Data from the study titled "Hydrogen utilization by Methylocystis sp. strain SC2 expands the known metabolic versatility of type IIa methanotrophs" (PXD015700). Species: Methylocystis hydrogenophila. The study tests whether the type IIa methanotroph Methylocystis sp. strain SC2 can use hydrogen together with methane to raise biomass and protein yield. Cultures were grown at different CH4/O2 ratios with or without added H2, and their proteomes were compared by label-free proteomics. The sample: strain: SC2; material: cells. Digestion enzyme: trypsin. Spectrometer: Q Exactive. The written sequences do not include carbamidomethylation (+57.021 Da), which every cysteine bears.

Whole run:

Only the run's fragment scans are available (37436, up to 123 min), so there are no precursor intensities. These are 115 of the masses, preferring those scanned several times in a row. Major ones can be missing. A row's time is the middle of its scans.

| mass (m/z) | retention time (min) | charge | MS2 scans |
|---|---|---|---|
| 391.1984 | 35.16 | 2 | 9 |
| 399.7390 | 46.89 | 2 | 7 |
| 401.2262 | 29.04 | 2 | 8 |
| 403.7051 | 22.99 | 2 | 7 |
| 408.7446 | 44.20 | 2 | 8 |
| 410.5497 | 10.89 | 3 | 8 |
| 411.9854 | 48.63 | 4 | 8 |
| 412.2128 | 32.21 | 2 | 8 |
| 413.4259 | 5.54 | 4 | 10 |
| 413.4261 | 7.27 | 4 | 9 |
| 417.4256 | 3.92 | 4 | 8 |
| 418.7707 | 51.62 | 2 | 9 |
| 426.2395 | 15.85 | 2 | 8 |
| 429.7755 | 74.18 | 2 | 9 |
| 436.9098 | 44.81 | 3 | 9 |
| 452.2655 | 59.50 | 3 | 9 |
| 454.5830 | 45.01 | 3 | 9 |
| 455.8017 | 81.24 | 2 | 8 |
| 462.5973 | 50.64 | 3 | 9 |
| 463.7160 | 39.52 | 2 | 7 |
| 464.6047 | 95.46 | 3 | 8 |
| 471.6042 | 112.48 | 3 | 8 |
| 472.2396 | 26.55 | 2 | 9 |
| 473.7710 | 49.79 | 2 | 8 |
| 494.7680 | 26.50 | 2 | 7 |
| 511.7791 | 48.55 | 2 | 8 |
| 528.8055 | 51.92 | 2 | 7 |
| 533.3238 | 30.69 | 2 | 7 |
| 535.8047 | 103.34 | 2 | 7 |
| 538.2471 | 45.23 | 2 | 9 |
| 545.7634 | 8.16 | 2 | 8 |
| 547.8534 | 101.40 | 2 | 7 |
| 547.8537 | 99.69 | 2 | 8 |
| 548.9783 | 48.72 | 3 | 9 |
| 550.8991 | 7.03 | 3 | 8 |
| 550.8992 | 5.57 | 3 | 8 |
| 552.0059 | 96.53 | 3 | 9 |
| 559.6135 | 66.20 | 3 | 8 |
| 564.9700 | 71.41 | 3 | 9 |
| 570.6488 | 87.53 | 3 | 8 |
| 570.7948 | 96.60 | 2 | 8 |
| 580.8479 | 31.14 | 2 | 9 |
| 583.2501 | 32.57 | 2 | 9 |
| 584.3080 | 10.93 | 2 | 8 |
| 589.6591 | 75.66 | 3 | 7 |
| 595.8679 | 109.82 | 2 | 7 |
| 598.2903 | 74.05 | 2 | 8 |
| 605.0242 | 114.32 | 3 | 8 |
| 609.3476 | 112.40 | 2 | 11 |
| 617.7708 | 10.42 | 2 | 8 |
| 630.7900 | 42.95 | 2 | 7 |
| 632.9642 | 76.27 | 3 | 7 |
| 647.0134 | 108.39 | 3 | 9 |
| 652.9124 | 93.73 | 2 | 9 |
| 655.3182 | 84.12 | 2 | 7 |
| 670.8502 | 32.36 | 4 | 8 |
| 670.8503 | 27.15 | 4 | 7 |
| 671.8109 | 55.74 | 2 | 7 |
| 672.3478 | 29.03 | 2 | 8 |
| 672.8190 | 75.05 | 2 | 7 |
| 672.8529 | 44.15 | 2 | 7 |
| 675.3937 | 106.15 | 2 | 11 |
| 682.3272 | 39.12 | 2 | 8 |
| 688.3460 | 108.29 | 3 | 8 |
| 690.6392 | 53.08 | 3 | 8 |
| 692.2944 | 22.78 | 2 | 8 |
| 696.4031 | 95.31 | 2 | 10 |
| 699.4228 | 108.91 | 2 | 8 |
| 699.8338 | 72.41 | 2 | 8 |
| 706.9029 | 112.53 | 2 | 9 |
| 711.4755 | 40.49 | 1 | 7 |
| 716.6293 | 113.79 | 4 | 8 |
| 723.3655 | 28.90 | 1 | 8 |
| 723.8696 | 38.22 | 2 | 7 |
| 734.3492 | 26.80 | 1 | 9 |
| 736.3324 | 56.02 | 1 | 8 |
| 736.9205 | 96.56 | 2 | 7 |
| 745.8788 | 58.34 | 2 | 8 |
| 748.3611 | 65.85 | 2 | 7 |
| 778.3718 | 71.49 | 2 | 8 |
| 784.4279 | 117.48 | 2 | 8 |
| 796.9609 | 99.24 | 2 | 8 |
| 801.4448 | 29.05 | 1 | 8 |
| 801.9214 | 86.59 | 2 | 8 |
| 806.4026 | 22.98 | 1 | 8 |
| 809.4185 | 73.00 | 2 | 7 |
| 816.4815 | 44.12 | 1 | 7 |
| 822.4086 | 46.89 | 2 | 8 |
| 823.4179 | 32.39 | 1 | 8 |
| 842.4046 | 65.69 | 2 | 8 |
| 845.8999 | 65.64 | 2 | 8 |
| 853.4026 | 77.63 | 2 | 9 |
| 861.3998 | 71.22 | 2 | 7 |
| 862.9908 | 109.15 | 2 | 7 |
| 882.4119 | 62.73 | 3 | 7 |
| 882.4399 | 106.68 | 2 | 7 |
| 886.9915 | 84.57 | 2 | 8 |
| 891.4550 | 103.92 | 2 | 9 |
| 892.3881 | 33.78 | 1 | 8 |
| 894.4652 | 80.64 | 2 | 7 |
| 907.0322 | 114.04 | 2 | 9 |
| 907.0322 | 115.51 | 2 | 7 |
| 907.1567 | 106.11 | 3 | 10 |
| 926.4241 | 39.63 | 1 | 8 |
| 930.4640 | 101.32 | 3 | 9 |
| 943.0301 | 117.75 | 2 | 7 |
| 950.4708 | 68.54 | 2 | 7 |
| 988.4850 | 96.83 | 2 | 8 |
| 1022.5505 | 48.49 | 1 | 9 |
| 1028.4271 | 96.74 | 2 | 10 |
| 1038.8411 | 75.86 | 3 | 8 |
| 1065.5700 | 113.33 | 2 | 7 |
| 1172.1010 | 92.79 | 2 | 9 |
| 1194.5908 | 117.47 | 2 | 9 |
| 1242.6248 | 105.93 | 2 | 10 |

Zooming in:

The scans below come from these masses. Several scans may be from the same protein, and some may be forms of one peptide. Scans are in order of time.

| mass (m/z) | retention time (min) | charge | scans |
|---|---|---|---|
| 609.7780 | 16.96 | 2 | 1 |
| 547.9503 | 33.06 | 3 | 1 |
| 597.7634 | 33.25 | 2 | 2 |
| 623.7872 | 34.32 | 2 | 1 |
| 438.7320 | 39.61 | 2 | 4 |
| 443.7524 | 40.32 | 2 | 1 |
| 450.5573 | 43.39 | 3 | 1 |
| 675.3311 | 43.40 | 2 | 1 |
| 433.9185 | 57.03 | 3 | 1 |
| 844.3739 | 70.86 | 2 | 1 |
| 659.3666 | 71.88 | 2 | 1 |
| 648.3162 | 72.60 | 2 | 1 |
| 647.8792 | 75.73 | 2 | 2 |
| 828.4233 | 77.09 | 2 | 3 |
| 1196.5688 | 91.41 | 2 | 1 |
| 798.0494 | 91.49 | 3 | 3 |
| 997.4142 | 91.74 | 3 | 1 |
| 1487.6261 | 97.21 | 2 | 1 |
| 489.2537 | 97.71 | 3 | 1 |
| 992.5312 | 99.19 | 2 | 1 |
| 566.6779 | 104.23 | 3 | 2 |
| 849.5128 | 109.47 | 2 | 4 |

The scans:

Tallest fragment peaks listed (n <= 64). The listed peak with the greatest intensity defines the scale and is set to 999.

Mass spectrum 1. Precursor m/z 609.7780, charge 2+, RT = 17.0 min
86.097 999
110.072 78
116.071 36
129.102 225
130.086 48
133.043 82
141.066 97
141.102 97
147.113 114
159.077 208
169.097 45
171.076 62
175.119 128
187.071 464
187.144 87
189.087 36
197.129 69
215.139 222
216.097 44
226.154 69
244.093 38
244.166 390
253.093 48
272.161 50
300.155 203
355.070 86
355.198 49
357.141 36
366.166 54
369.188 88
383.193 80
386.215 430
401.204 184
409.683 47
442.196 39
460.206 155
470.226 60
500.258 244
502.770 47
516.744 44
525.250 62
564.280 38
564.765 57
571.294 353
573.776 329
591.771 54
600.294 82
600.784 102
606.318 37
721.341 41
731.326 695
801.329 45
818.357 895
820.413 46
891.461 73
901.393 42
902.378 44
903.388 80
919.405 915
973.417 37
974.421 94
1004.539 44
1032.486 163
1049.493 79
Interpretation: GEITSCANPNR
Certainty: 99%
Other possibilities: none found
Fragment ions: 175.12 -> y1 +R | 386.22 -> y3 +PN | 500.26 -> y4 +N | 571.29 -> y5 +A | 731.33 -> y6 +C | 366.17 -> y6²⁺ | 818.36 -> y7 +S | 409.68 -> y7²⁺ | 919.41 -> y8 +T | 460.21 -> y8²⁺ | 1032.49 -> y9 +I | 516.74 -> y9²⁺ | 187.07 -> b2 +GE | 300.16 -> b3 +I | 401.20 -> b4 +T | 369.19 -> y3-NH3 | 801.33 -> y7-NH3 | 901.39 -> y8-H2O | 902.38 -> y8-NH3 | 383.19 -> b4-H2O | 470.23 -> b5-H2O | 159.08 -> a2 | 272.16 -> a3 | 171.08 -> internal TS-H2O | 187.14 -> internal IT-CO | 189.09 -> internal TS | 197.13 -> internal IT-H2O | 215.14 -> internal IT | 86.10 -> imm. L/I | 133.04 -> imm. C(cam)

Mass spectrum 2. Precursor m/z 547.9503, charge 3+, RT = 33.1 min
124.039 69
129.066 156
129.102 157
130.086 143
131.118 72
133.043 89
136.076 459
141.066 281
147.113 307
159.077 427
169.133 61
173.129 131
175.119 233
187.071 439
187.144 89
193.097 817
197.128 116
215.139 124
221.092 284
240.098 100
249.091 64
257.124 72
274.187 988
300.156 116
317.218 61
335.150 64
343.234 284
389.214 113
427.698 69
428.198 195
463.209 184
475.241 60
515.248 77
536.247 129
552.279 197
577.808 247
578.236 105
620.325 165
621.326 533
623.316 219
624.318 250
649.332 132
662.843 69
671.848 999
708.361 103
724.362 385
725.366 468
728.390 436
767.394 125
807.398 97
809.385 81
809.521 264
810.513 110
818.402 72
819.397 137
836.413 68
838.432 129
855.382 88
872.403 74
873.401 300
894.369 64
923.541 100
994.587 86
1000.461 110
Against scan 1, this peptide measures about 423.29 Da heavier. Shared peaks include scan 1's b2 and b3. Shifted by that mass, divided by the ion's charge: that scan's y4 to 923.54 (y8 here), y5 to 994.59 (y9 here), y6²⁺ to 577.81 (y10²⁺ here), y7²⁺ to 621.33 (y11²⁺ here), y8²⁺ to 671.85 (y12²⁺ here).
Interpretation: GEITSCANPNRVPVK
Certainty: 99%
Other possibilities: none found
Fragment ions: 147.11 -> y1 +K | 343.23 -> y3 +PV | 923.54 -> y8 | 994.59 -> y9 +A | 577.81 -> y10²⁺ +C | 621.33 -> y11²⁺ +S | 671.85 -> y12²⁺ +T | 728.39 -> y13²⁺ +I | 187.07 -> b2 +GE | 300.16 -> b3 +I | 129.10 -> y1-H2O | 130.09 -> y1-NH3 | 662.84 -> y12-H2O²⁺ | 159.08 -> a2 | 133.04 -> imm. C(cam)
Probably mixed in: GAQAFGEVTSK/2 at m/z 547.78, with 129.07 -> b2 | 257.12 -> b3 | 620.33 -> y6 | 767.39 -> y7 | 838.43 -> y8

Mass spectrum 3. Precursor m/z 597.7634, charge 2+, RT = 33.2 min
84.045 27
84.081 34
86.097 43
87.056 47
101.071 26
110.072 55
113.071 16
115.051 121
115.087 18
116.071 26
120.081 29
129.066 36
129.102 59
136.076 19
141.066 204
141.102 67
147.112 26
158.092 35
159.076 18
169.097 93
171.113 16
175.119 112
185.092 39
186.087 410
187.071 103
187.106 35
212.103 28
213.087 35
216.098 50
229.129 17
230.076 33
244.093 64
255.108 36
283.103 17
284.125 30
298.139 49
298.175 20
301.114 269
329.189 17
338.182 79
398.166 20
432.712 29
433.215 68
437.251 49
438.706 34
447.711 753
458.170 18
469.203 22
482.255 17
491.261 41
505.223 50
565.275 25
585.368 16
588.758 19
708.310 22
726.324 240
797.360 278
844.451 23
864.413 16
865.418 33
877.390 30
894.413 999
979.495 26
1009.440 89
Interpretation: GGADPAECVYR
Certainty: 99%
Other possibilities: none found
Fragment ions: 175.12 -> y1 +R | 338.18 -> y2 +Y | 437.25 -> y3 +V | 726.32 -> y5 +EC | 797.36 -> y6 +A | 894.41 -> y7 +P | 447.71 -> y7²⁺ | 1009.44 -> y8 +D | 505.22 -> y8²⁺ | 115.05 -> b2 +GG | 186.09 -> b3 +A | 301.11 -> b4 +D | 398.17 -> b5 +P | 469.20 -> b6 +A | 708.31 -> y5-H2O | 877.39 -> y7-NH3 | 438.71 -> y7-H2O²⁺ | 283.10 -> b4-H2O | 87.06 -> a2 | 158.09 -> a3 | 588.76 -> precursor-H2O²⁺ | 101.07 -> internal GA-CO | 129.07 -> internal GA | 141.10 -> internal PA-CO | 159.08 -> internal AD-CO | 169.10 -> internal PA | 185.09 -> internal DP-CO | 187.07 -> internal AD | 213.09 -> internal DP | 244.09 -> internal GAD | 284.13 -> internal ADP | 298.14 -> internal PAE | 458.17 -> internal PAEC | 84.05 -> imm. E-H2O | 136.08 -> imm. Y

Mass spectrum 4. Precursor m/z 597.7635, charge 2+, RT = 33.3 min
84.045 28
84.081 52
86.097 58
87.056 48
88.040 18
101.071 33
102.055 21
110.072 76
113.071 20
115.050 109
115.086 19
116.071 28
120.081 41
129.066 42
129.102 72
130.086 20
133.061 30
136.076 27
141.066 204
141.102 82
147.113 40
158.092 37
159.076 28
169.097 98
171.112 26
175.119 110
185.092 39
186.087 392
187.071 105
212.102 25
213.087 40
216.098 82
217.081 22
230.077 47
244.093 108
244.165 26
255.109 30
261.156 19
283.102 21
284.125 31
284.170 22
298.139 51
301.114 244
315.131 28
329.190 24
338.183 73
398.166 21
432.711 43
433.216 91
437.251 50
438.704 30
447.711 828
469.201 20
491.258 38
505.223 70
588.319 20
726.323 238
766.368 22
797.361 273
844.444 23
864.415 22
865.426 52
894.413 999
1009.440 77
The same precursor as scan 3 and at about the same time. The peaks in common include scan 3's y2, y3, y5, y6, y7, y7²⁺, y8 and y8²⁺.
Interpretation: GGADPAECVYR
Certainty: 99%
Other possibilities: none found
Fragment ions: 175.12 -> y1 +R | 338.18 -> y2 +Y | 437.25 -> y3 +V | 726.32 -> y5 +EC | 797.36 -> y6 +A | 894.41 -> y7 +P | 447.71 -> y7²⁺ | 1009.44 -> y8 +D | 505.22 -> y8²⁺ | 115.05 -> b2 +GG | 186.09 -> b3 +A | 301.11 -> b4 +D | 398.17 -> b5 +P | 469.20 -> b6 +A | 438.70 -> y7-H2O²⁺ | 283.10 -> b4-H2O | 87.06 -> a2 | 158.09 -> a3 | 101.07 -> internal GA-CO | 129.07 -> internal GA | 141.10 -> internal PA-CO | 159.08 -> internal AD-CO | 169.10 -> internal PA | 185.09 -> internal DP-CO | 187.07 -> internal AD | 213.09 -> internal DP | 244.09 -> internal GAD | 284.13 -> internal ADP | 298.14 -> internal PAE | 84.05 -> imm. E-H2O | 88.04 -> imm. D | 102.06 -> imm. E | 136.08 -> imm. Y

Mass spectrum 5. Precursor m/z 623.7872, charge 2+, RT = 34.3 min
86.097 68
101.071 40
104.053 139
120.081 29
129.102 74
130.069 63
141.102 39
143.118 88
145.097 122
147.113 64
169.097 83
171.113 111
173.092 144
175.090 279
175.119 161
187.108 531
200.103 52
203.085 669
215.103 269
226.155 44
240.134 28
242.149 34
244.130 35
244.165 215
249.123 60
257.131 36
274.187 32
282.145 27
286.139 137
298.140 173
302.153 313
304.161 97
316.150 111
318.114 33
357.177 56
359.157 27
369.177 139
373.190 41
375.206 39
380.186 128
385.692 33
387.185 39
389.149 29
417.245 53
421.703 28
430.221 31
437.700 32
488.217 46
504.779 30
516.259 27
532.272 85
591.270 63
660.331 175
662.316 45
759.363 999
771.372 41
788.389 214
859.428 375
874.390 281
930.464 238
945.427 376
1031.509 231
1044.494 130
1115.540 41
Interpretation: MAVADPASAEER
Certainty: 99%
Other possibilities: none found
Fragment ions: 175.12 -> y1 +R | 304.16 -> y2 +E | 591.27 -> y5 +SAE | 662.32 -> y6 +A | 759.36 -> y7 +P | 380.19 -> y7²⁺ | 874.39 -> y8 +D | 437.70 -> y8²⁺ | 945.43 -> y9 +A | 1044.49 -> y10 +V | 1115.54 -> y11 +A | 203.09 -> b2 +MA | 302.15 -> b3 +V | 373.19 -> b4 +A | 488.22 -> b5 +D | 175.09 -> a2 | 141.10 -> internal PA-CO | 143.12 -> internal AV-CO | 169.10 -> internal PA | 171.11 -> internal AV | 242.15 -> internal AVA | 286.14 -> internal VAD | 357.18 -> internal AVAD | 359.16 -> internal ASAE | 104.05 -> imm. M

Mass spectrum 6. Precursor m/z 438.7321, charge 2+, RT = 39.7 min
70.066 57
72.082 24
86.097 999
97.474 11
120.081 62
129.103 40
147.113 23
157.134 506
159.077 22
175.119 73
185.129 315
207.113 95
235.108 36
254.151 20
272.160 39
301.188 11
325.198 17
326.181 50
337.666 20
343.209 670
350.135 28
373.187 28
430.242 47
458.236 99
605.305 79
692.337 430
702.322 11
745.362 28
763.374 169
Interpretation: LASFDPAR
Certainty: 99%
Other possibilities: none found
Fragment ions: 175.12 -> y1 +R | 343.21 -> y3 +PA | 458.24 -> y4 +D | 605.31 -> y5 +F | 692.34 -> y6 +S | 763.37 -> y7 +A | 185.13 -> b2 +LA | 272.16 -> b3 +S | 325.20 -> y3-H2O | 326.18 -> y3-NH3 | 337.67 -> y6-H2O²⁺ | 745.36 -> y7-H2O | 373.19 -> y7-H2O²⁺ | 254.15 -> b3-H2O | 157.13 -> a2 | 159.08 -> internal AS | 207.11 -> internal SF-CO | 235.11 -> internal SF | 350.14 -> internal SFD | 70.07 -> imm. P | 86.10 -> imm. L/I | 120.08 -> imm. F

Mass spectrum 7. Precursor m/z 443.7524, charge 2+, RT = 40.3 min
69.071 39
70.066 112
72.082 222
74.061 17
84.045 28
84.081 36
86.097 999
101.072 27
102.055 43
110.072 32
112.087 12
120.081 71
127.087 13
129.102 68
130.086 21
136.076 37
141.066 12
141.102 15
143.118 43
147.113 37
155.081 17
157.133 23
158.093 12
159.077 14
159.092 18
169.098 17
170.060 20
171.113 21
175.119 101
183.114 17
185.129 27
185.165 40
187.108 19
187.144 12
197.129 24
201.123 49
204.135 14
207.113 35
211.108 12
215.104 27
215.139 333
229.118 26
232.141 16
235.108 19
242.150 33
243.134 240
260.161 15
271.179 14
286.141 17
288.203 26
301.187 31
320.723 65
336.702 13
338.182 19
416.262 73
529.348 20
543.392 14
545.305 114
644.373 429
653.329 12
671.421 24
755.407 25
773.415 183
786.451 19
Interpretation: IEVEQLR
Certainty: 95%
Other possibilities: none found
Fragment ions: 175.12 -> y1 +R | 288.20 -> y2 +L | 416.26 -> y3 +Q | 545.31 -> y4 +E | 644.37 -> y5 +V | 773.42 -> y6 +E | 243.13 -> b2 +IE | 158.09 -> y1-NH3 | 271.18 -> y2-NH3 | 755.41 -> y6-H2O | 215.14 -> a2 | 201.12 -> internal EV-CO | 211.11 -> internal EV-H2O | 229.12 -> internal EV | 242.15 -> internal QL | 72.08 -> imm. V | 84.05 -> imm. E-H2O | 86.10 -> imm. L/I | 101.07 -> imm. Q | 102.06 -> imm. E | 112.09 -> imm. R-NH3

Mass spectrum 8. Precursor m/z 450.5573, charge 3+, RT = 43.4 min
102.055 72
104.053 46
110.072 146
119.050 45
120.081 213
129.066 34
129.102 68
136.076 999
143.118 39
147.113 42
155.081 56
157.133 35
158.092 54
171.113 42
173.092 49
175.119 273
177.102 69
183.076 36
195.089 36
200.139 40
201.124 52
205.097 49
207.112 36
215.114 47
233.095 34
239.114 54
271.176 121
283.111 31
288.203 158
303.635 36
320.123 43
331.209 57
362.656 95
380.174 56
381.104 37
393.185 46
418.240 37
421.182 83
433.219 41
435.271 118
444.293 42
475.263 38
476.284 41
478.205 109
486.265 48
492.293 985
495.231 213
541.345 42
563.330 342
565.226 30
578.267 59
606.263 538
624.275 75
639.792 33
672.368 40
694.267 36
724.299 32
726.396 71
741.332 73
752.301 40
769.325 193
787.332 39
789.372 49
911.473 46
Interpretation: EATHGQYAGFLR
Certainty: 99%
Other possibilities: none found
Fragment ions: 175.12 -> y1 +R | 288.20 -> y2 +L | 435.27 -> y3 +F | 492.29 -> y4 +G | 563.33 -> y5 +A | 726.40 -> y6 +Y | 911.47 -> y8 +GQ | 624.28 -> b6 | 787.33 -> b7 +Y | 158.09 -> y1-NH3 | 271.18 -> y2-NH3 | 418.24 -> y3-NH3 | 475.26 -> y4-NH3 | 183.08 -> b2-H2O | 421.18 -> b4-H2O | 478.21 -> b5-H2O | 606.26 -> b6-H2O | 303.64 -> b6-H2O²⁺ | 769.33 -> b7-H2O | 102.06 -> a1 | 173.09 -> a2 | 129.07 -> internal AG | 177.10 -> internal GF-CO | 195.09 -> internal HG | 205.10 -> internal GF | 239.11 -> internal TH | 110.07 -> imm. H | 120.08 -> imm. F | 136.08 -> imm. Y

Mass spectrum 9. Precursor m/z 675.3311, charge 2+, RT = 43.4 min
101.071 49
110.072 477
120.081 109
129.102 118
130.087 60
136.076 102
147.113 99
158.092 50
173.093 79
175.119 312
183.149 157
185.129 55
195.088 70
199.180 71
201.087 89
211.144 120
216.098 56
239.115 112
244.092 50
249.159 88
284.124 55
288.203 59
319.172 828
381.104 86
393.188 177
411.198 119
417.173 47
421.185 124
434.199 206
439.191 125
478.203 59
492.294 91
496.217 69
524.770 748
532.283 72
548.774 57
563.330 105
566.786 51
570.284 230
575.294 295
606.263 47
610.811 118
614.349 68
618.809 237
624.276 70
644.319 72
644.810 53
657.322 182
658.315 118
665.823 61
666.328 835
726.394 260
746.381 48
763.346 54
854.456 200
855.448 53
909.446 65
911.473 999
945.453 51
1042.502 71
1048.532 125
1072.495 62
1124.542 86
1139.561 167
The same neutral mass as scan 8, in a different charge state and at about the same time. Shared peaks include that scan's b6, y1, y2, y4, y5, y6 and y8.
Interpretation: EATHGQYAGFLR
Certainty: 99%
Other possibilities: none found
Fragment ions: 175.12 -> y1 +R | 288.20 -> y2 +L | 492.29 -> y4 +GF | 563.33 -> y5 +A | 726.39 -> y6 +Y | 854.46 -> y7 +Q | 911.47 -> y8 +G | 1048.53 -> y9 +H | 524.77 -> y9²⁺ | 575.29 -> y10²⁺ +T | 610.81 -> y11²⁺ +A | 201.09 -> b2 +EA | 439.19 -> b4 +TH | 496.22 -> b5 +G | 624.28 -> b6 +Q | 158.09 -> y1-NH3 | 566.79 -> y10-NH3²⁺ | 284.12 -> b3-H2O | 421.19 -> b4-H2O | 478.20 -> b5-H2O | 606.26 -> b6-H2O | 173.09 -> a2 | 411.20 -> a4 | 666.33 -> precursor-H2O²⁺ | 195.09 -> internal HG | 239.12 -> internal TH | 101.07 -> imm. Q | 110.07 -> imm. H | 120.08 -> imm. F | 136.08 -> imm. Y

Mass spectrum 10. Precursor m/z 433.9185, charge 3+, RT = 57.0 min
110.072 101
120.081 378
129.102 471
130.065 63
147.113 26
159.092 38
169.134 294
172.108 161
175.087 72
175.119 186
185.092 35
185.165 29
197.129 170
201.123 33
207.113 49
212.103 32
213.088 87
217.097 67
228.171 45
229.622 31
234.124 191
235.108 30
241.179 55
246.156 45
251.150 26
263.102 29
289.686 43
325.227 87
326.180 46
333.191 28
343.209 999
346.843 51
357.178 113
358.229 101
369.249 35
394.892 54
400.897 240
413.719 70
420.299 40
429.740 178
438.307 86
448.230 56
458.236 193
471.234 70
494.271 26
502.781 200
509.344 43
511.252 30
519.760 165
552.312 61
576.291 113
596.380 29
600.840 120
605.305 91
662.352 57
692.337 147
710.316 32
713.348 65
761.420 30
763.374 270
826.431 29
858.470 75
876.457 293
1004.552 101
Compared with scan 6, the neutral mass is about 423.28 Da heavier. Shared peaks include scan 6's y1, y3, y4, y5, y6 and y7.
Interpretation: VPVKLASFDPAR
Certainty: 99%
Other possibilities: none found
Fragment ions: 175.12 -> y1 +R | 246.16 -> y2 +A | 343.21 -> y3 +P | 172.11 -> y3²⁺ | 458.24 -> y4 +D | 229.62 -> y4²⁺ | 605.31 -> y5 +F | 692.34 -> y6 +S | 763.37 -> y7 +A | 876.46 -> y8 +L | 1004.55 -> y9 +K | 502.78 -> y9²⁺ | 552.31 -> y10²⁺ +V | 600.84 -> y11²⁺ +P | 400.90 -> y11³⁺ | 197.13 -> b2 +VP | 326.18 -> y3-NH3 | 494.27 -> y9-NH3²⁺ | 169.13 -> a2 | 185.09 -> internal DP-CO | 207.11 -> internal SF-CO | 213.09 -> internal DP | 217.10 -> internal SF-H2O | 228.17 -> internal VK | 235.11 -> internal SF | 263.10 -> internal FD | 438.31 -> internal PVKL | 509.34 -> internal PVKLA | 596.38 -> internal PVKLAS | 120.08 -> imm. F

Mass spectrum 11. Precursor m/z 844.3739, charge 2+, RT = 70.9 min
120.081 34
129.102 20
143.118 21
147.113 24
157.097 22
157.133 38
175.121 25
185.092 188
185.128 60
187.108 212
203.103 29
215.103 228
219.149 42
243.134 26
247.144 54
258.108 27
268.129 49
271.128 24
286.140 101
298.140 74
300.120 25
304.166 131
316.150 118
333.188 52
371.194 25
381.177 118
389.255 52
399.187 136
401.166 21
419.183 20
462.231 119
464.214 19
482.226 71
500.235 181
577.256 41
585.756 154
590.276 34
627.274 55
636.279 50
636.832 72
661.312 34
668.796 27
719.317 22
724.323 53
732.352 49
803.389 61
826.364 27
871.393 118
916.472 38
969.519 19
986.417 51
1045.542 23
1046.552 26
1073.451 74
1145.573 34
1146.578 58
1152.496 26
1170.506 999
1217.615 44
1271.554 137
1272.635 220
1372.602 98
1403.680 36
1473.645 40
Interpretation: DVTTTPSDFFDEGTR
Certainty: 99%
Other possibilities: none found
Fragment ions: 175.12 -> y1 +R | 333.19 -> y3 +GT | 462.23 -> y4 +E | 577.26 -> y5 +D | 724.32 -> y6 +F | 871.39 -> y7 +F | 986.42 -> y8 +D | 1073.45 -> y9 +S | 1170.51 -> y10 +P | 585.76 -> y10²⁺ | 1271.55 -> y11 +T | 636.28 -> y11²⁺ | 1372.60 -> y12 +T | 1473.65 -> y13 +T | 215.10 -> b2 +DV | 316.15 -> b3 +T | 1152.50 -> y10-H2O | 627.27 -> y11-H2O²⁺ | 298.14 -> b3-H2O | 399.19 -> b4-H2O | 500.24 -> b5-H2O | 187.11 -> a2 | 157.10 -> internal PS-CO | 185.09 -> internal PS | 203.10 -> internal TT | 268.13 -> internal TPS-H2O | 286.14 -> internal TPS | 300.12 -> internal PSD | 401.17 -> internal TPSD | 120.08 -> imm. F

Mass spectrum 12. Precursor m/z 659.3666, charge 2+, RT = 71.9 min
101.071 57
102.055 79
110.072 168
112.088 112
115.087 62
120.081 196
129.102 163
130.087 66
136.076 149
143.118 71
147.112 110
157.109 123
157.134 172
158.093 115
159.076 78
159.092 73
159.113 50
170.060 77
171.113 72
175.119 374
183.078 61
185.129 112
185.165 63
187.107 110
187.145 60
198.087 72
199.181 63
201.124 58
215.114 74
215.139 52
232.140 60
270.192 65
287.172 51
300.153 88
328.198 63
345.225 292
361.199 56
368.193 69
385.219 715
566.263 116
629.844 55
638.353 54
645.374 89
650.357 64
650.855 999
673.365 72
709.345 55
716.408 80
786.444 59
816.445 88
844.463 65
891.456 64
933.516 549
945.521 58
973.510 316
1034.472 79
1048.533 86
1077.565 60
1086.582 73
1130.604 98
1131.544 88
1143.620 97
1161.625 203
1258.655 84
Interpretation: RLDFLAQELGR
Certainty: 99%
Other possibilities: none found
Fragment ions: 175.12 -> y1 +R | 232.14 -> y2 +G | 345.23 -> y3 +L | 673.37 -> y6 +AQE | 786.44 -> y7 +L | 933.52 -> y8 +F | 1048.53 -> y9 +D | 1161.63 -> y10 +L | 270.19 -> b2 +RL | 385.22 -> b3 +D | 645.37 -> b5 +FL | 716.41 -> b6 +A | 844.46 -> b7 +Q | 973.51 -> b8 +E | 1086.58 -> b9 +L | 1143.62 -> b10 +G | 157.11 -> y1-H2O | 158.09 -> y1-NH3 | 215.11 -> y2-NH3 | 328.20 -> y3-NH3 | 368.19 -> b3-NH3 | 945.52 -> a8 | 650.36 -> precursor-H2O²⁺ | 650.86 -> precursor-NH3²⁺ | 143.12 -> internal LG-CO | 157.13 -> internal LA-CO | 171.11 -> internal LG | 185.13 -> internal LA | 300.15 -> internal ELG | 101.07 -> imm. Q | 102.06 -> imm. E | 112.09 -> imm. R-NH3 | 120.08 -> imm. F

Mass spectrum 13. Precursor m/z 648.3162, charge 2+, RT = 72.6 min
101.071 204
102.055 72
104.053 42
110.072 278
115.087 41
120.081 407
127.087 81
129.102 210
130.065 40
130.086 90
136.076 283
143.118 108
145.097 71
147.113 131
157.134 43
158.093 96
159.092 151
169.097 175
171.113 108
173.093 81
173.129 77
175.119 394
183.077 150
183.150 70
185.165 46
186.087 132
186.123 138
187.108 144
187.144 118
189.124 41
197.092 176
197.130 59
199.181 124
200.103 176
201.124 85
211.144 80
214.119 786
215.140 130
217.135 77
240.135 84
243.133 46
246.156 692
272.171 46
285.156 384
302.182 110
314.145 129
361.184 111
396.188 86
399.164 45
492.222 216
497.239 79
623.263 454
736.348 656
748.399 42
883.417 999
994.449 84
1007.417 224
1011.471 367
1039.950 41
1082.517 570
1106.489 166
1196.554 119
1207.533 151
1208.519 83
Interpretation: VNAQFLMMDAR
Certainty: 99%
Other possibilities: none found
Fragment ions: 175.12 -> y1 +R | 246.16 -> y2 +A | 361.18 -> y3 +D | 492.22 -> y4 +M | 623.26 -> y5 +M | 736.35 -> y6 +L | 883.42 -> y7 +F | 1011.47 -> y8 +Q | 1082.52 -> y9 +A | 1196.55 -> y10 +N | 214.12 -> b2 +VN | 285.16 -> b3 +A | 158.09 -> y1-NH3 | 994.45 -> y8-NH3 | 497.24 -> y8-H2O²⁺ | 197.09 -> b2-NH3 | 396.19 -> b4-NH3 | 186.12 -> a2 | 186.09 -> internal NA | 200.10 -> internal AQ | 314.15 -> internal NAQ | 101.07 -> imm. Q | 104.05 -> imm. M | 120.08 -> imm. F

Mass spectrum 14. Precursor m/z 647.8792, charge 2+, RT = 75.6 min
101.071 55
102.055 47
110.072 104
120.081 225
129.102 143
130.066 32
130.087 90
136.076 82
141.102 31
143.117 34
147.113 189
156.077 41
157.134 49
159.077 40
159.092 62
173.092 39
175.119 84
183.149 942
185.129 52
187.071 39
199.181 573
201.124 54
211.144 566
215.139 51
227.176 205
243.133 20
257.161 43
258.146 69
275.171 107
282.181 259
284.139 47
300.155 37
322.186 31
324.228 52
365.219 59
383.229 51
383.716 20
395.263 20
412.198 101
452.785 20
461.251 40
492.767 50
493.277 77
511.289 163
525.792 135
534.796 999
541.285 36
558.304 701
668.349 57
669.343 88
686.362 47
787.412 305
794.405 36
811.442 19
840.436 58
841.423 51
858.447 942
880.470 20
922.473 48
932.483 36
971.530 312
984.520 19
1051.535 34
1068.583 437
Interpretation: LLPLATQPWQK
Certainty: 99%
Other possibilities: none found
Fragment ions: 147.11 -> y1 +K | 275.17 -> y2 +Q | 461.25 -> y3 +W | 558.30 -> y4 +P | 686.36 -> y5 +Q | 787.41 -> y6 +T | 858.45 -> y7 +A | 971.53 -> y8 +L | 1068.58 -> y9 +P | 534.80 -> y9²⁺ | 227.18 -> b2 +LL | 324.23 -> b3 +P | 129.10 -> y1-H2O | 130.09 -> y1-NH3 | 257.16 -> y2-H2O | 258.15 -> y2-NH3 | 840.44 -> y7-H2O | 841.42 -> y7-NH3 | 525.79 -> y9-H2O²⁺ | 199.18 -> a2 | 157.13 -> internal LA-CO | 173.09 -> internal AT | 183.15 -> internal LP-CO | 185.13 -> internal LA | 211.14 -> internal LP | 282.18 -> internal PLA | 284.14 -> internal PW | 383.23 -> internal PLAT | 395.26 -> internal LPLA | 412.20 -> internal QPW | 511.29 -> internal PLATQ | 101.07 -> imm. Q | 159.09 -> imm. W

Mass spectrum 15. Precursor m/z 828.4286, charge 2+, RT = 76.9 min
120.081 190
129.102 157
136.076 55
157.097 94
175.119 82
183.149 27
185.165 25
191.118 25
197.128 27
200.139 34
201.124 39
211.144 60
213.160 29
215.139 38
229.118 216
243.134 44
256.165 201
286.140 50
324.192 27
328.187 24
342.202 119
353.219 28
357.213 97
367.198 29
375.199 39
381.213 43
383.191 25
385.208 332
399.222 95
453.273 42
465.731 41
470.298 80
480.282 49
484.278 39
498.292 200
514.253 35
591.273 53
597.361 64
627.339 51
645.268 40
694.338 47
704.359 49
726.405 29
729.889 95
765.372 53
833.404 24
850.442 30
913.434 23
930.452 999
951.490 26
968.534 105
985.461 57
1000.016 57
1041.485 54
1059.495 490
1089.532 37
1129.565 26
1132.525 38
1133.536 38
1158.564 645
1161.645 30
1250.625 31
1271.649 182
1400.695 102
Interpretation: GVVEIVEPELSEAER
Certainty: 99%
Other possibilities: none found
Fragment ions: 175.12 -> y1 +R | 375.20 -> y3 +AE | 591.27 -> y5 +SE | 704.36 -> y6 +L | 833.40 -> y7 +E | 930.45 -> y8 +P | 465.73 -> y8²⁺ | 1059.50 -> y9 +E | 1158.56 -> y10 +V | 1271.65 -> y11 +I | 1400.70 -> y12 +E | 157.10 -> b2 +GV | 256.17 -> b3 +V | 385.21 -> b4 +E | 498.29 -> b5 +I | 597.36 -> b6 +V | 726.41 -> b7 +E | 913.43 -> y8-NH3 | 1041.49 -> y9-H2O | 367.20 -> b4-H2O | 480.28 -> b5-H2O | 129.10 -> a2 | 357.21 -> a4 | 470.30 -> a5 | 185.17 -> internal IV-CO | 201.12 -> internal LS | 213.16 -> internal IV | 215.14 -> internal EI-CO | 229.12 -> internal VE | 243.13 -> internal EI | 324.19 -> internal VEI-H2O | 328.19 -> internal VVE | 342.20 -> internal VEI

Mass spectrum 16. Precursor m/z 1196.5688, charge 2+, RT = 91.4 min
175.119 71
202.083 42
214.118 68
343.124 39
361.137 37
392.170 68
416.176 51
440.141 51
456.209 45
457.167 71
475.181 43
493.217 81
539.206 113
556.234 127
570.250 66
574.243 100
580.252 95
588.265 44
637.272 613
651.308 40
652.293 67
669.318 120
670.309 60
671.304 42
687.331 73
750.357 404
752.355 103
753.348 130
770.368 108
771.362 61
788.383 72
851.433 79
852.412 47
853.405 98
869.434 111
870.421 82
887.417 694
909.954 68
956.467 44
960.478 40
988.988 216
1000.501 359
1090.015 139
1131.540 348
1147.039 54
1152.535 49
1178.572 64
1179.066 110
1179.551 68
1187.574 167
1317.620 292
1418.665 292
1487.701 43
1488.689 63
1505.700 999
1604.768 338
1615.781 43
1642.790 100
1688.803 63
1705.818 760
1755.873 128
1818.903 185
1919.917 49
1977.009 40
Interpretation: VNSDGTITVSTWMLHLGSTGCR
Certainty: 99%
Other possibilities: none found
Fragment ions: 175.12 -> y1 +R | 392.17 -> y3 +GC | 493.22 -> y4 +T | 580.25 -> y5 +S | 637.27 -> y6 +G | 750.36 -> y7 +L | 887.42 -> y8 +H | 1000.50 -> y9 +L | 1131.54 -> y10 +M | 1317.62 -> y11 +W | 1418.67 -> y12 +T | 1505.70 -> y13 +S | 753.35 -> y13²⁺ | 1604.77 -> y14 +V | 1705.82 -> y15 +T | 853.41 -> y15²⁺ | 1818.90 -> y16 +I | 909.95 -> y16²⁺ | 960.48 -> y17²⁺ +T | 988.99 -> y18²⁺ +G | 1090.02 -> y20²⁺ +SD | 1147.04 -> y21²⁺ +N | 214.12 -> b2 +VN | 416.18 -> b4 +SD | 574.24 -> b6 +GT | 687.33 -> b7 +I | 788.38 -> b8 +T | 1642.79 -> b15 | 1755.87 -> b16 +L | 1688.80 -> y15-NH3 | 556.23 -> b6-H2O | 669.32 -> b7-H2O | 670.31 -> b7-NH3 | 770.37 -> b8-H2O | 869.43 -> b9-H2O | 870.42 -> b9-NH3 | 956.47 -> b10-H2O | 1187.57 -> precursor-H2O²⁺ | 202.08 -> internal NS | 361.14 -> internal SDGT

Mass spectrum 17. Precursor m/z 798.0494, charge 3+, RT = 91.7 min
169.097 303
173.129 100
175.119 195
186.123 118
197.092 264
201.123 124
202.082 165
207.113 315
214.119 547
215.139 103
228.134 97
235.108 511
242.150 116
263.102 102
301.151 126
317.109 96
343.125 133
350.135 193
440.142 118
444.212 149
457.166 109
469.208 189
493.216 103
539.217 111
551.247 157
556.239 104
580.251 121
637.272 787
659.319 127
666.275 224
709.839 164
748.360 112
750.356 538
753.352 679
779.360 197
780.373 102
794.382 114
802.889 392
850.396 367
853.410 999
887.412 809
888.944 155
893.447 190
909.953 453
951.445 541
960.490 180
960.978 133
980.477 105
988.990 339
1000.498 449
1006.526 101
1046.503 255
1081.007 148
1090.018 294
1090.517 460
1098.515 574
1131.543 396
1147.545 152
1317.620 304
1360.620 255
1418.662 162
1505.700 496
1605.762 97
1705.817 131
The same neutral mass as scan 16, in a different charge state and at about the same time. Recurring here: scan 16's y12, y13, y13²⁺, y15, y15²⁺, y16²⁺, y18²⁺ and y20²⁺.
Interpretation: VNSDGTITVSTWMLHLGSTGCR
Certainty: 99%
Other possibilities: none found
Fragment ions: 175.12 -> y1 +R | 493.22 -> y4 +TGC | 580.25 -> y5 +S | 637.27 -> y6 +G | 750.36 -> y7 +L | 887.41 -> y8 +H | 444.21 -> y8²⁺ | 1000.50 -> y9 +L | 1131.54 -> y10 +M | 1317.62 -> y11 +W | 659.32 -> y11²⁺ | 1418.66 -> y12 +T | 709.84 -> y12²⁺ | 1505.70 -> y13 +S | 753.35 -> y13²⁺ | 802.89 -> y14²⁺ +V | 1705.82 -> y15 +T | 853.41 -> y15²⁺ | 909.95 -> y16²⁺ +I | 988.99 -> y18²⁺ +GT | 1046.50 -> y19²⁺ +D | 1090.02 -> y20²⁺ +S | 214.12 -> b2 +VN | 301.15 -> b3 +S | 794.38 -> y14-NH3²⁺ | 980.48 -> y18-NH3²⁺ | 1081.01 -> y20-H2O²⁺ | 197.09 -> b2-NH3 | 556.24 -> b6-H2O | 186.12 -> a2 | 173.13 -> internal TV-CO | 201.12 -> internal TV | 202.08 -> internal NS | 215.14 -> internal TI | 317.11 -> internal NSD | 1090.52 -> y20²⁺ isotope

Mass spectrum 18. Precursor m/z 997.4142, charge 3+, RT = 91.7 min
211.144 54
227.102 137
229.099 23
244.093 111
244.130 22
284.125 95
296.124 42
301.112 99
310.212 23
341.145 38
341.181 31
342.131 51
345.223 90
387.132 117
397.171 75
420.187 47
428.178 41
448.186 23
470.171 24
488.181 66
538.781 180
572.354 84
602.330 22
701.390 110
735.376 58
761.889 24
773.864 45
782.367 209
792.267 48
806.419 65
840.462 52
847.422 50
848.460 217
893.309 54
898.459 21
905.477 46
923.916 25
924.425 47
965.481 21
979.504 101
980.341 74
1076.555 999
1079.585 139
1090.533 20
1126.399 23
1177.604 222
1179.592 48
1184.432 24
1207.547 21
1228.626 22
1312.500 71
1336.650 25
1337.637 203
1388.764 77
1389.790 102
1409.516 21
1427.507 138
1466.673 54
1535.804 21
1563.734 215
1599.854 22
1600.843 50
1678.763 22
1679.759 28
Interpretation: DQGFSTGCM(+15.99)SGPADPECTPMFENLGLR
Certainty: 99%
Other possibilities: none found
Fragment ions: 345.22 -> y3 +GLR | 572.35 -> y5 +NL | 701.39 -> y6 +E | 848.46 -> y7 +F | 979.50 -> y8 +M | 1076.56 -> y9 +P | 538.78 -> y9²⁺ | 1177.60 -> y10 +T | 1337.64 -> y11 +C | 1466.67 -> y12 +E | 1563.73 -> y13 +P | 782.37 -> y13²⁺ | 1678.76 -> y14 +D | 923.92 -> y16²⁺ +PA | 244.09 -> b2 +DQ | 301.11 -> b3 +G | 448.19 -> b4 +F | 1312.50 -> b13 | 1427.51 -> b14 +D | 773.86 -> y13-NH3²⁺ | 1126.40 -> b11-H2O | 1409.52 -> b14-H2O | 420.19 -> a4 | 227.10 -> internal PE | 229.10 -> internal PM | 284.13 -> internal PAD | 341.15 -> internal GPAD | 342.13 -> internal DPE | 387.13 -> internal PEC | 488.18 -> internal PECT | 924.43 -> y16²⁺ isotope | 1679.76 -> y14 isotope

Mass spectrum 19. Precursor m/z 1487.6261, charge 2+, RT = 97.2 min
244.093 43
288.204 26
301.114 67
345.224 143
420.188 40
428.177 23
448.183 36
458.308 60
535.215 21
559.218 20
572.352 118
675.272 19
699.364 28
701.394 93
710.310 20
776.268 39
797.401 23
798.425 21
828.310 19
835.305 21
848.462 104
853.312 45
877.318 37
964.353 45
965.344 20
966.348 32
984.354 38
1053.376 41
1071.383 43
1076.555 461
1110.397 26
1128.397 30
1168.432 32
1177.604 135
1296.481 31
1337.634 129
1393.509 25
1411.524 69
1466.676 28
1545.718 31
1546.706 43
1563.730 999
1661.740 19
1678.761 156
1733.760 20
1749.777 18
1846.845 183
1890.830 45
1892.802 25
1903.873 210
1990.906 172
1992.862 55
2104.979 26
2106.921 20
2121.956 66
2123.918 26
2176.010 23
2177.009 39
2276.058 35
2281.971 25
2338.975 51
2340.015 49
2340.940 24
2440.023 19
Relative to scan 18, the neutral mass is about 15.98 Da lighter. Shared peaks include that scan's y6, y7, y9, y10, y11, y12, y13 and y14. Shifted by that mass: that scan's b14 to 1411.52.
Interpretation: DQGFSTGCMSGPADPECTPMFENLGLR
Certainty: 99%
Other possibilities: none found
Fragment ions: 288.20 -> y2 +LR | 345.22 -> y3 +G | 458.31 -> y4 +L | 572.35 -> y5 +N | 701.39 -> y6 +E | 848.46 -> y7 +F | 1076.56 -> y9 +PM | 1177.60 -> y10 +T | 1337.63 -> y11 +C | 1466.68 -> y12 +E | 1563.73 -> y13 +P | 1678.76 -> y14 +D | 1846.85 -> y16 +PA | 1903.87 -> y17 +G | 1990.91 -> y18 +S | 2121.96 -> y19 +M | 2281.97 -> y20 +C | 2338.98 -> y21 +G | 2440.02 -> y22 +T | 244.09 -> b2 +DQ | 301.11 -> b3 +G | 448.18 -> b4 +F | 535.22 -> b5 +S | 853.31 -> b8 +TGC | 984.35 -> b9 +M | 1071.38 -> b10 +S | 1411.52 -> b14 | 1545.72 -> y13-H2O | 1546.71 -> y13-NH3 | 1661.74 -> y14-NH3 | 675.27 -> b7-H2O | 835.31 -> b8-H2O | 966.35 -> b9-H2O | 1053.38 -> b10-H2O | 1110.40 -> b11-H2O | 1393.51 -> b14-H2O | 420.19 -> a4

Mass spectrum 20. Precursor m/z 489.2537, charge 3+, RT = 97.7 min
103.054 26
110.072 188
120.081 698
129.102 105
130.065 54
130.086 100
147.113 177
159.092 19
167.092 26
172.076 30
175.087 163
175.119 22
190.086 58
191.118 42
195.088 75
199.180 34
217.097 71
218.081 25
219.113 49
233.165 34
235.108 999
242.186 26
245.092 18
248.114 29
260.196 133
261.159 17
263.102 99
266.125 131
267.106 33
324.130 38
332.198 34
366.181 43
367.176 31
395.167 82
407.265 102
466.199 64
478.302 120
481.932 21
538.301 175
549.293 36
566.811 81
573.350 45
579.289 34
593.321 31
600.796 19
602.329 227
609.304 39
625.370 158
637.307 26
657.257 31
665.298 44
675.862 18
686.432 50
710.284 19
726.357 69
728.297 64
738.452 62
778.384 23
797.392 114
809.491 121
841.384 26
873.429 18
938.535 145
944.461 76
Interpretation: unknown

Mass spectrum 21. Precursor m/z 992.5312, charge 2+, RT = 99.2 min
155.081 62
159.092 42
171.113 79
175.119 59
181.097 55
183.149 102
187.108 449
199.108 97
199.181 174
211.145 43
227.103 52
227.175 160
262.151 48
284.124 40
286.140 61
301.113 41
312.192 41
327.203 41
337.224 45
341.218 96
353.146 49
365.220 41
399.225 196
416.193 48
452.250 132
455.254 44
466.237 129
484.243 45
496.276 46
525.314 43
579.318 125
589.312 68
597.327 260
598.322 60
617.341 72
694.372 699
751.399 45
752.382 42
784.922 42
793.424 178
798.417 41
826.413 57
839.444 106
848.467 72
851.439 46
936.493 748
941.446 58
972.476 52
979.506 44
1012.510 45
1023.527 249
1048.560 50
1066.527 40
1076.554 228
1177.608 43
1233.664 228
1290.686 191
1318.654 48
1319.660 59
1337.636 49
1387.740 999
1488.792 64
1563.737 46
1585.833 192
Interpretation: LLGDPTPGPLSPPYLGFSR
Certainty: 99%
Other possibilities: none found
Fragment ions: 175.12 -> y1 +R | 262.15 -> y2 +S | 466.24 -> y4 +GF | 579.32 -> y5 +L | 839.44 -> y7 +PY | 936.49 -> y8 +P | 1023.53 -> y9 +S | 1233.66 -> y11 +PL | 617.34 -> y11²⁺ | 1290.69 -> y12 +G | 1387.74 -> y13 +P | 1488.79 -> y14 +T | 1585.83 -> y15 +P | 793.42 -> y15²⁺ | 227.18 -> b2 +LL | 399.23 -> b4 +GD | 496.28 -> b5 +P | 597.33 -> b6 +T | 694.37 -> b7 +P | 751.40 -> b8 +G | 1048.56 -> b11 +PLS | 199.18 -> a2 | 155.08 -> internal PG | 171.11 -> internal LG | 181.10 -> internal PT-H2O | 183.15 -> internal PL-CO | 199.11 -> internal PT | 211.15 -> internal PL | 286.14 -> internal LGD | 365.22 -> internal PGPL | 452.25 -> internal PGPLS

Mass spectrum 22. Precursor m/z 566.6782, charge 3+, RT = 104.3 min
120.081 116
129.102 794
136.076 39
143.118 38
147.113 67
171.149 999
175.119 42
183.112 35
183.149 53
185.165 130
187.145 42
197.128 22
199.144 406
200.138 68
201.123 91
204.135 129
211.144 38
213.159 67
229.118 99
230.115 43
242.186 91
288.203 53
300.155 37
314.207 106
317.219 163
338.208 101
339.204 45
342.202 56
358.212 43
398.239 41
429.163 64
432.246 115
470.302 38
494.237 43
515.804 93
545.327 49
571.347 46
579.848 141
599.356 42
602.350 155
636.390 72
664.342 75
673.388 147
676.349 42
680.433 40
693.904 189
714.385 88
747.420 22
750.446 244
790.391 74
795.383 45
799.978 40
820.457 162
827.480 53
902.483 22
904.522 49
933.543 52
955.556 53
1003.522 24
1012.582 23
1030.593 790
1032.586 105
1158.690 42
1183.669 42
Interpretation: VVLDLKPLFAGIDLGK
Certainty: 99%
Other possibilities: none found
Fragment ions: 147.11 -> y1 +K | 204.14 -> y2 +G | 317.22 -> y3 +L | 432.25 -> y4 +D | 545.33 -> y5 +I | 602.35 -> y6 +G | 673.39 -> y7 +A | 820.46 -> y8 +F | 933.54 -> y9 +L | 1030.59 -> y10 +P | 515.80 -> y10²⁺ | 1158.69 -> y11 +K | 579.85 -> y11²⁺ | 636.39 -> y12²⁺ +L | 693.90 -> y13²⁺ +D | 750.45 -> y14²⁺ +L | 799.98 -> y15²⁺ +V | 199.14 -> b2 +VV | 129.10 -> y1-H2O | 1012.58 -> y10-H2O | 171.15 -> a2 | 183.15 -> internal PL-CO | 185.17 -> internal VL-CO | 201.12 -> internal LD-CO | 211.14 -> internal PL | 213.16 -> internal VL | 229.12 -> internal LD | 242.19 -> internal LK | 342.20 -> internal LDL | 358.21 -> internal PLF | 599.36 -> internal PLFAGI | 120.08 -> imm. F

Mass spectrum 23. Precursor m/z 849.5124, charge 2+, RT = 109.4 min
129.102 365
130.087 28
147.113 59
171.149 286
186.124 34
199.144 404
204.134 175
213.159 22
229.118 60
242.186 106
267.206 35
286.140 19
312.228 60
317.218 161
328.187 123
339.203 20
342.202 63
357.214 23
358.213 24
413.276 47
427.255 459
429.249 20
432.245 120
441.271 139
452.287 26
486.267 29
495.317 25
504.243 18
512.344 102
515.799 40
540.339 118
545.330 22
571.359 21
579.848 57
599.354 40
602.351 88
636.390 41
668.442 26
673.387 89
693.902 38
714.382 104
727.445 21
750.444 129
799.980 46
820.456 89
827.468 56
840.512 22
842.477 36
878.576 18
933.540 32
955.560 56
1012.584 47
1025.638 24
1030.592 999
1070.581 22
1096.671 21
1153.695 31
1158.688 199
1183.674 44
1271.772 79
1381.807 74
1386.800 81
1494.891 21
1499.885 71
The same neutral mass as scan 22, at another charge, but 5 min later. The peaks in common include scan 22's y10, y10²⁺, y11, y11²⁺, y12²⁺, y13²⁺, y14²⁺ and y15²⁺.
Interpretation: VVLDLKPLFAGIDLGK
Certainty: 99%
Other possibilities: none found
Fragment ions: 147.11 -> y1 +K | 204.13 -> y2 +G | 317.22 -> y3 +L | 432.25 -> y4 +D | 545.33 -> y5 +I | 602.35 -> y6 +G | 673.39 -> y7 +A | 820.46 -> y8 +F | 933.54 -> y9 +L | 1030.59 -> y10 +P | 515.80 -> y10²⁺ | 1158.69 -> y11 +K | 579.85 -> y11²⁺ | 1271.77 -> y12 +L | 636.39 -> y12²⁺ | 1386.80 -> y13 +D | 693.90 -> y13²⁺ | 1499.89 -> y14 +L | 750.44 -> y14²⁺ | 799.98 -> y15²⁺ +V | 199.14 -> b2 +VV | 312.23 -> b3 +L | 427.26 -> b4 +D | 540.34 -> b5 +L | 878.58 -> b8 +KPL | 1025.64 -> b9 +F | 1096.67 -> b10 +A | 1153.70 -> b11 +G | 1381.81 -> b13 +ID | 1494.89 -> b14 +L | 129.10 -> y1-H2O | 130.09 -> y1-NH3 | 186.12 -> y2-H2O | 1012.58 -> y10-H2O | 171.15 -> a2 | 512.34 -> a5 | 840.51 -> precursor-H2O²⁺ | 213.16 -> internal VL | 229.12 -> internal LD | 242.19 -> internal LK | 286.14 -> internal GID | 328.19 -> internal VLD | 342.20 -> internal LDL | 357.21 -> internal DLK | 358.21 -> internal PLF | 429.25 -> internal PLFA | 441.27 -> internal VLDL | 486.27 -> internal PLFAG | 599.35 -> internal PLFAGI

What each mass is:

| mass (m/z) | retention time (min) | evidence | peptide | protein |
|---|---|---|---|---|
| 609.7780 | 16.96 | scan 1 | GEITSCANPNR | Metallo-mystery pair system four-Cys motif protein (A0ABX6EIG4) |
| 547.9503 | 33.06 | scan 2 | GEITSCANPNRVPVK | Metallo-mystery pair system four-Cys motif protein (A0ABX6EIG4) |
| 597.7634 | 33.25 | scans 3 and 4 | GGADPAECVYR | Zinc-finger domain-containing protein (A0A3G8M6W8) |
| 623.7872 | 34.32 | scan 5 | MAVADPASAEER | Outer membrane assembly lipoprotein YfiO (A0A3G8M7Z8) |
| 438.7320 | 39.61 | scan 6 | LASFDPAR | Metallo-mystery pair system four-Cys motif protein (A0ABX6EIG4) |
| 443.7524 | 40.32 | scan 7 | IEVEQLR | YicC family protein (A0ABX6EK42) |
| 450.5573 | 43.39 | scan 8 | EATHGQYAGFLR | Outer membrane assembly lipoprotein YfiO (A0A3G8M7Z8) |
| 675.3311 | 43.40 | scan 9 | EATHGQYAGFLR | Outer membrane assembly lipoprotein YfiO (A0A3G8M7Z8) |
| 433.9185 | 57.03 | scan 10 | VPVKLASFDPAR | Metallo-mystery pair system four-Cys motif protein (A0ABX6EIG4) |
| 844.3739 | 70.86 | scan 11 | DVTTTPSDFFDEGTR | Outer membrane assembly lipoprotein YfiO (A0A3G8M7Z8) |
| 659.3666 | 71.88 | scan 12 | RLDFLAQELGR | YicC family protein (A0ABX6EK42) |
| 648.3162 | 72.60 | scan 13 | VNAQFLMMDAR | Outer membrane assembly lipoprotein YfiO (A0A3G8M7Z8) |
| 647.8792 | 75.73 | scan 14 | LLPLATQPWQK | Outer membrane assembly lipoprotein YfiO (A0A3G8M7Z8) |
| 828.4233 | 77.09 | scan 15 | GVVEIVEPELSEAER | YicC family protein (A0ABX6EK42) |
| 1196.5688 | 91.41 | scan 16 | VNSDGTITVSTWMLHLGSTGCR | Metallo-mystery pair system four-Cys motif protein (A0ABX6EIG4) |
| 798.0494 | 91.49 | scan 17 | VNSDGTITVSTWMLHLGSTGCR | Metallo-mystery pair system four-Cys motif protein (A0ABX6EIG4) |
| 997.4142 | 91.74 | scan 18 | DQGFSTGCM(+15.99)SGPADPECTPMFENLGLR | Metallo-mystery pair system four-Cys motif protein (A0ABX6EIG4) |
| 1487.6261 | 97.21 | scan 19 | DQGFSTGCMSGPADPECTPMFENLGLR | Metallo-mystery pair system four-Cys motif protein (A0ABX6EIG4) |
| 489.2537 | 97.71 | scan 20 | no label | - |
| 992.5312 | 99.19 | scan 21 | LLGDPTPGPLSPPYLGFSR | Outer membrane assembly lipoprotein YfiO (A0A3G8M7Z8) |
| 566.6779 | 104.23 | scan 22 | VVLDLKPLFAGIDLGK | Metallo-mystery pair system four-Cys motif protein (A0ABX6EIG4) |
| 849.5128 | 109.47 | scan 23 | VVLDLKPLFAGIDLGK | Metallo-mystery pair system four-Cys motif protein (A0ABX6EIG4) |

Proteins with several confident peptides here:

- Scans 1, 2, 6, 10, 16, 17, 18, 19, 22 and 23: 7 peptides of Metallo-mystery pair system four-Cys motif protein (F7D13_10780, A0ABX6EIG4, Methylocystis rosea). These scans cover residues 229-250, 256-278 and 281-323 of its 351 residues.
- Scans 5, 8, 9, 11, 13, 14 and 21: 6 peptides of Outer membrane assembly lipoprotein YfiO (EHO51_12180, A0A3G8M7Z8, Methylocystis rosea). These scans cover residues 57-67, 113-127, 406-424, 448-458, 506-517 and 528-539 of its 709 residues.
- Scans 7, 12 and 15: 3 peptides of YicC family protein (F7D13_09460, A0ABX6EK42, Methylocystis rosea). These scans cover residues 114-128, 249-259 and 282-288 of its 295 residues.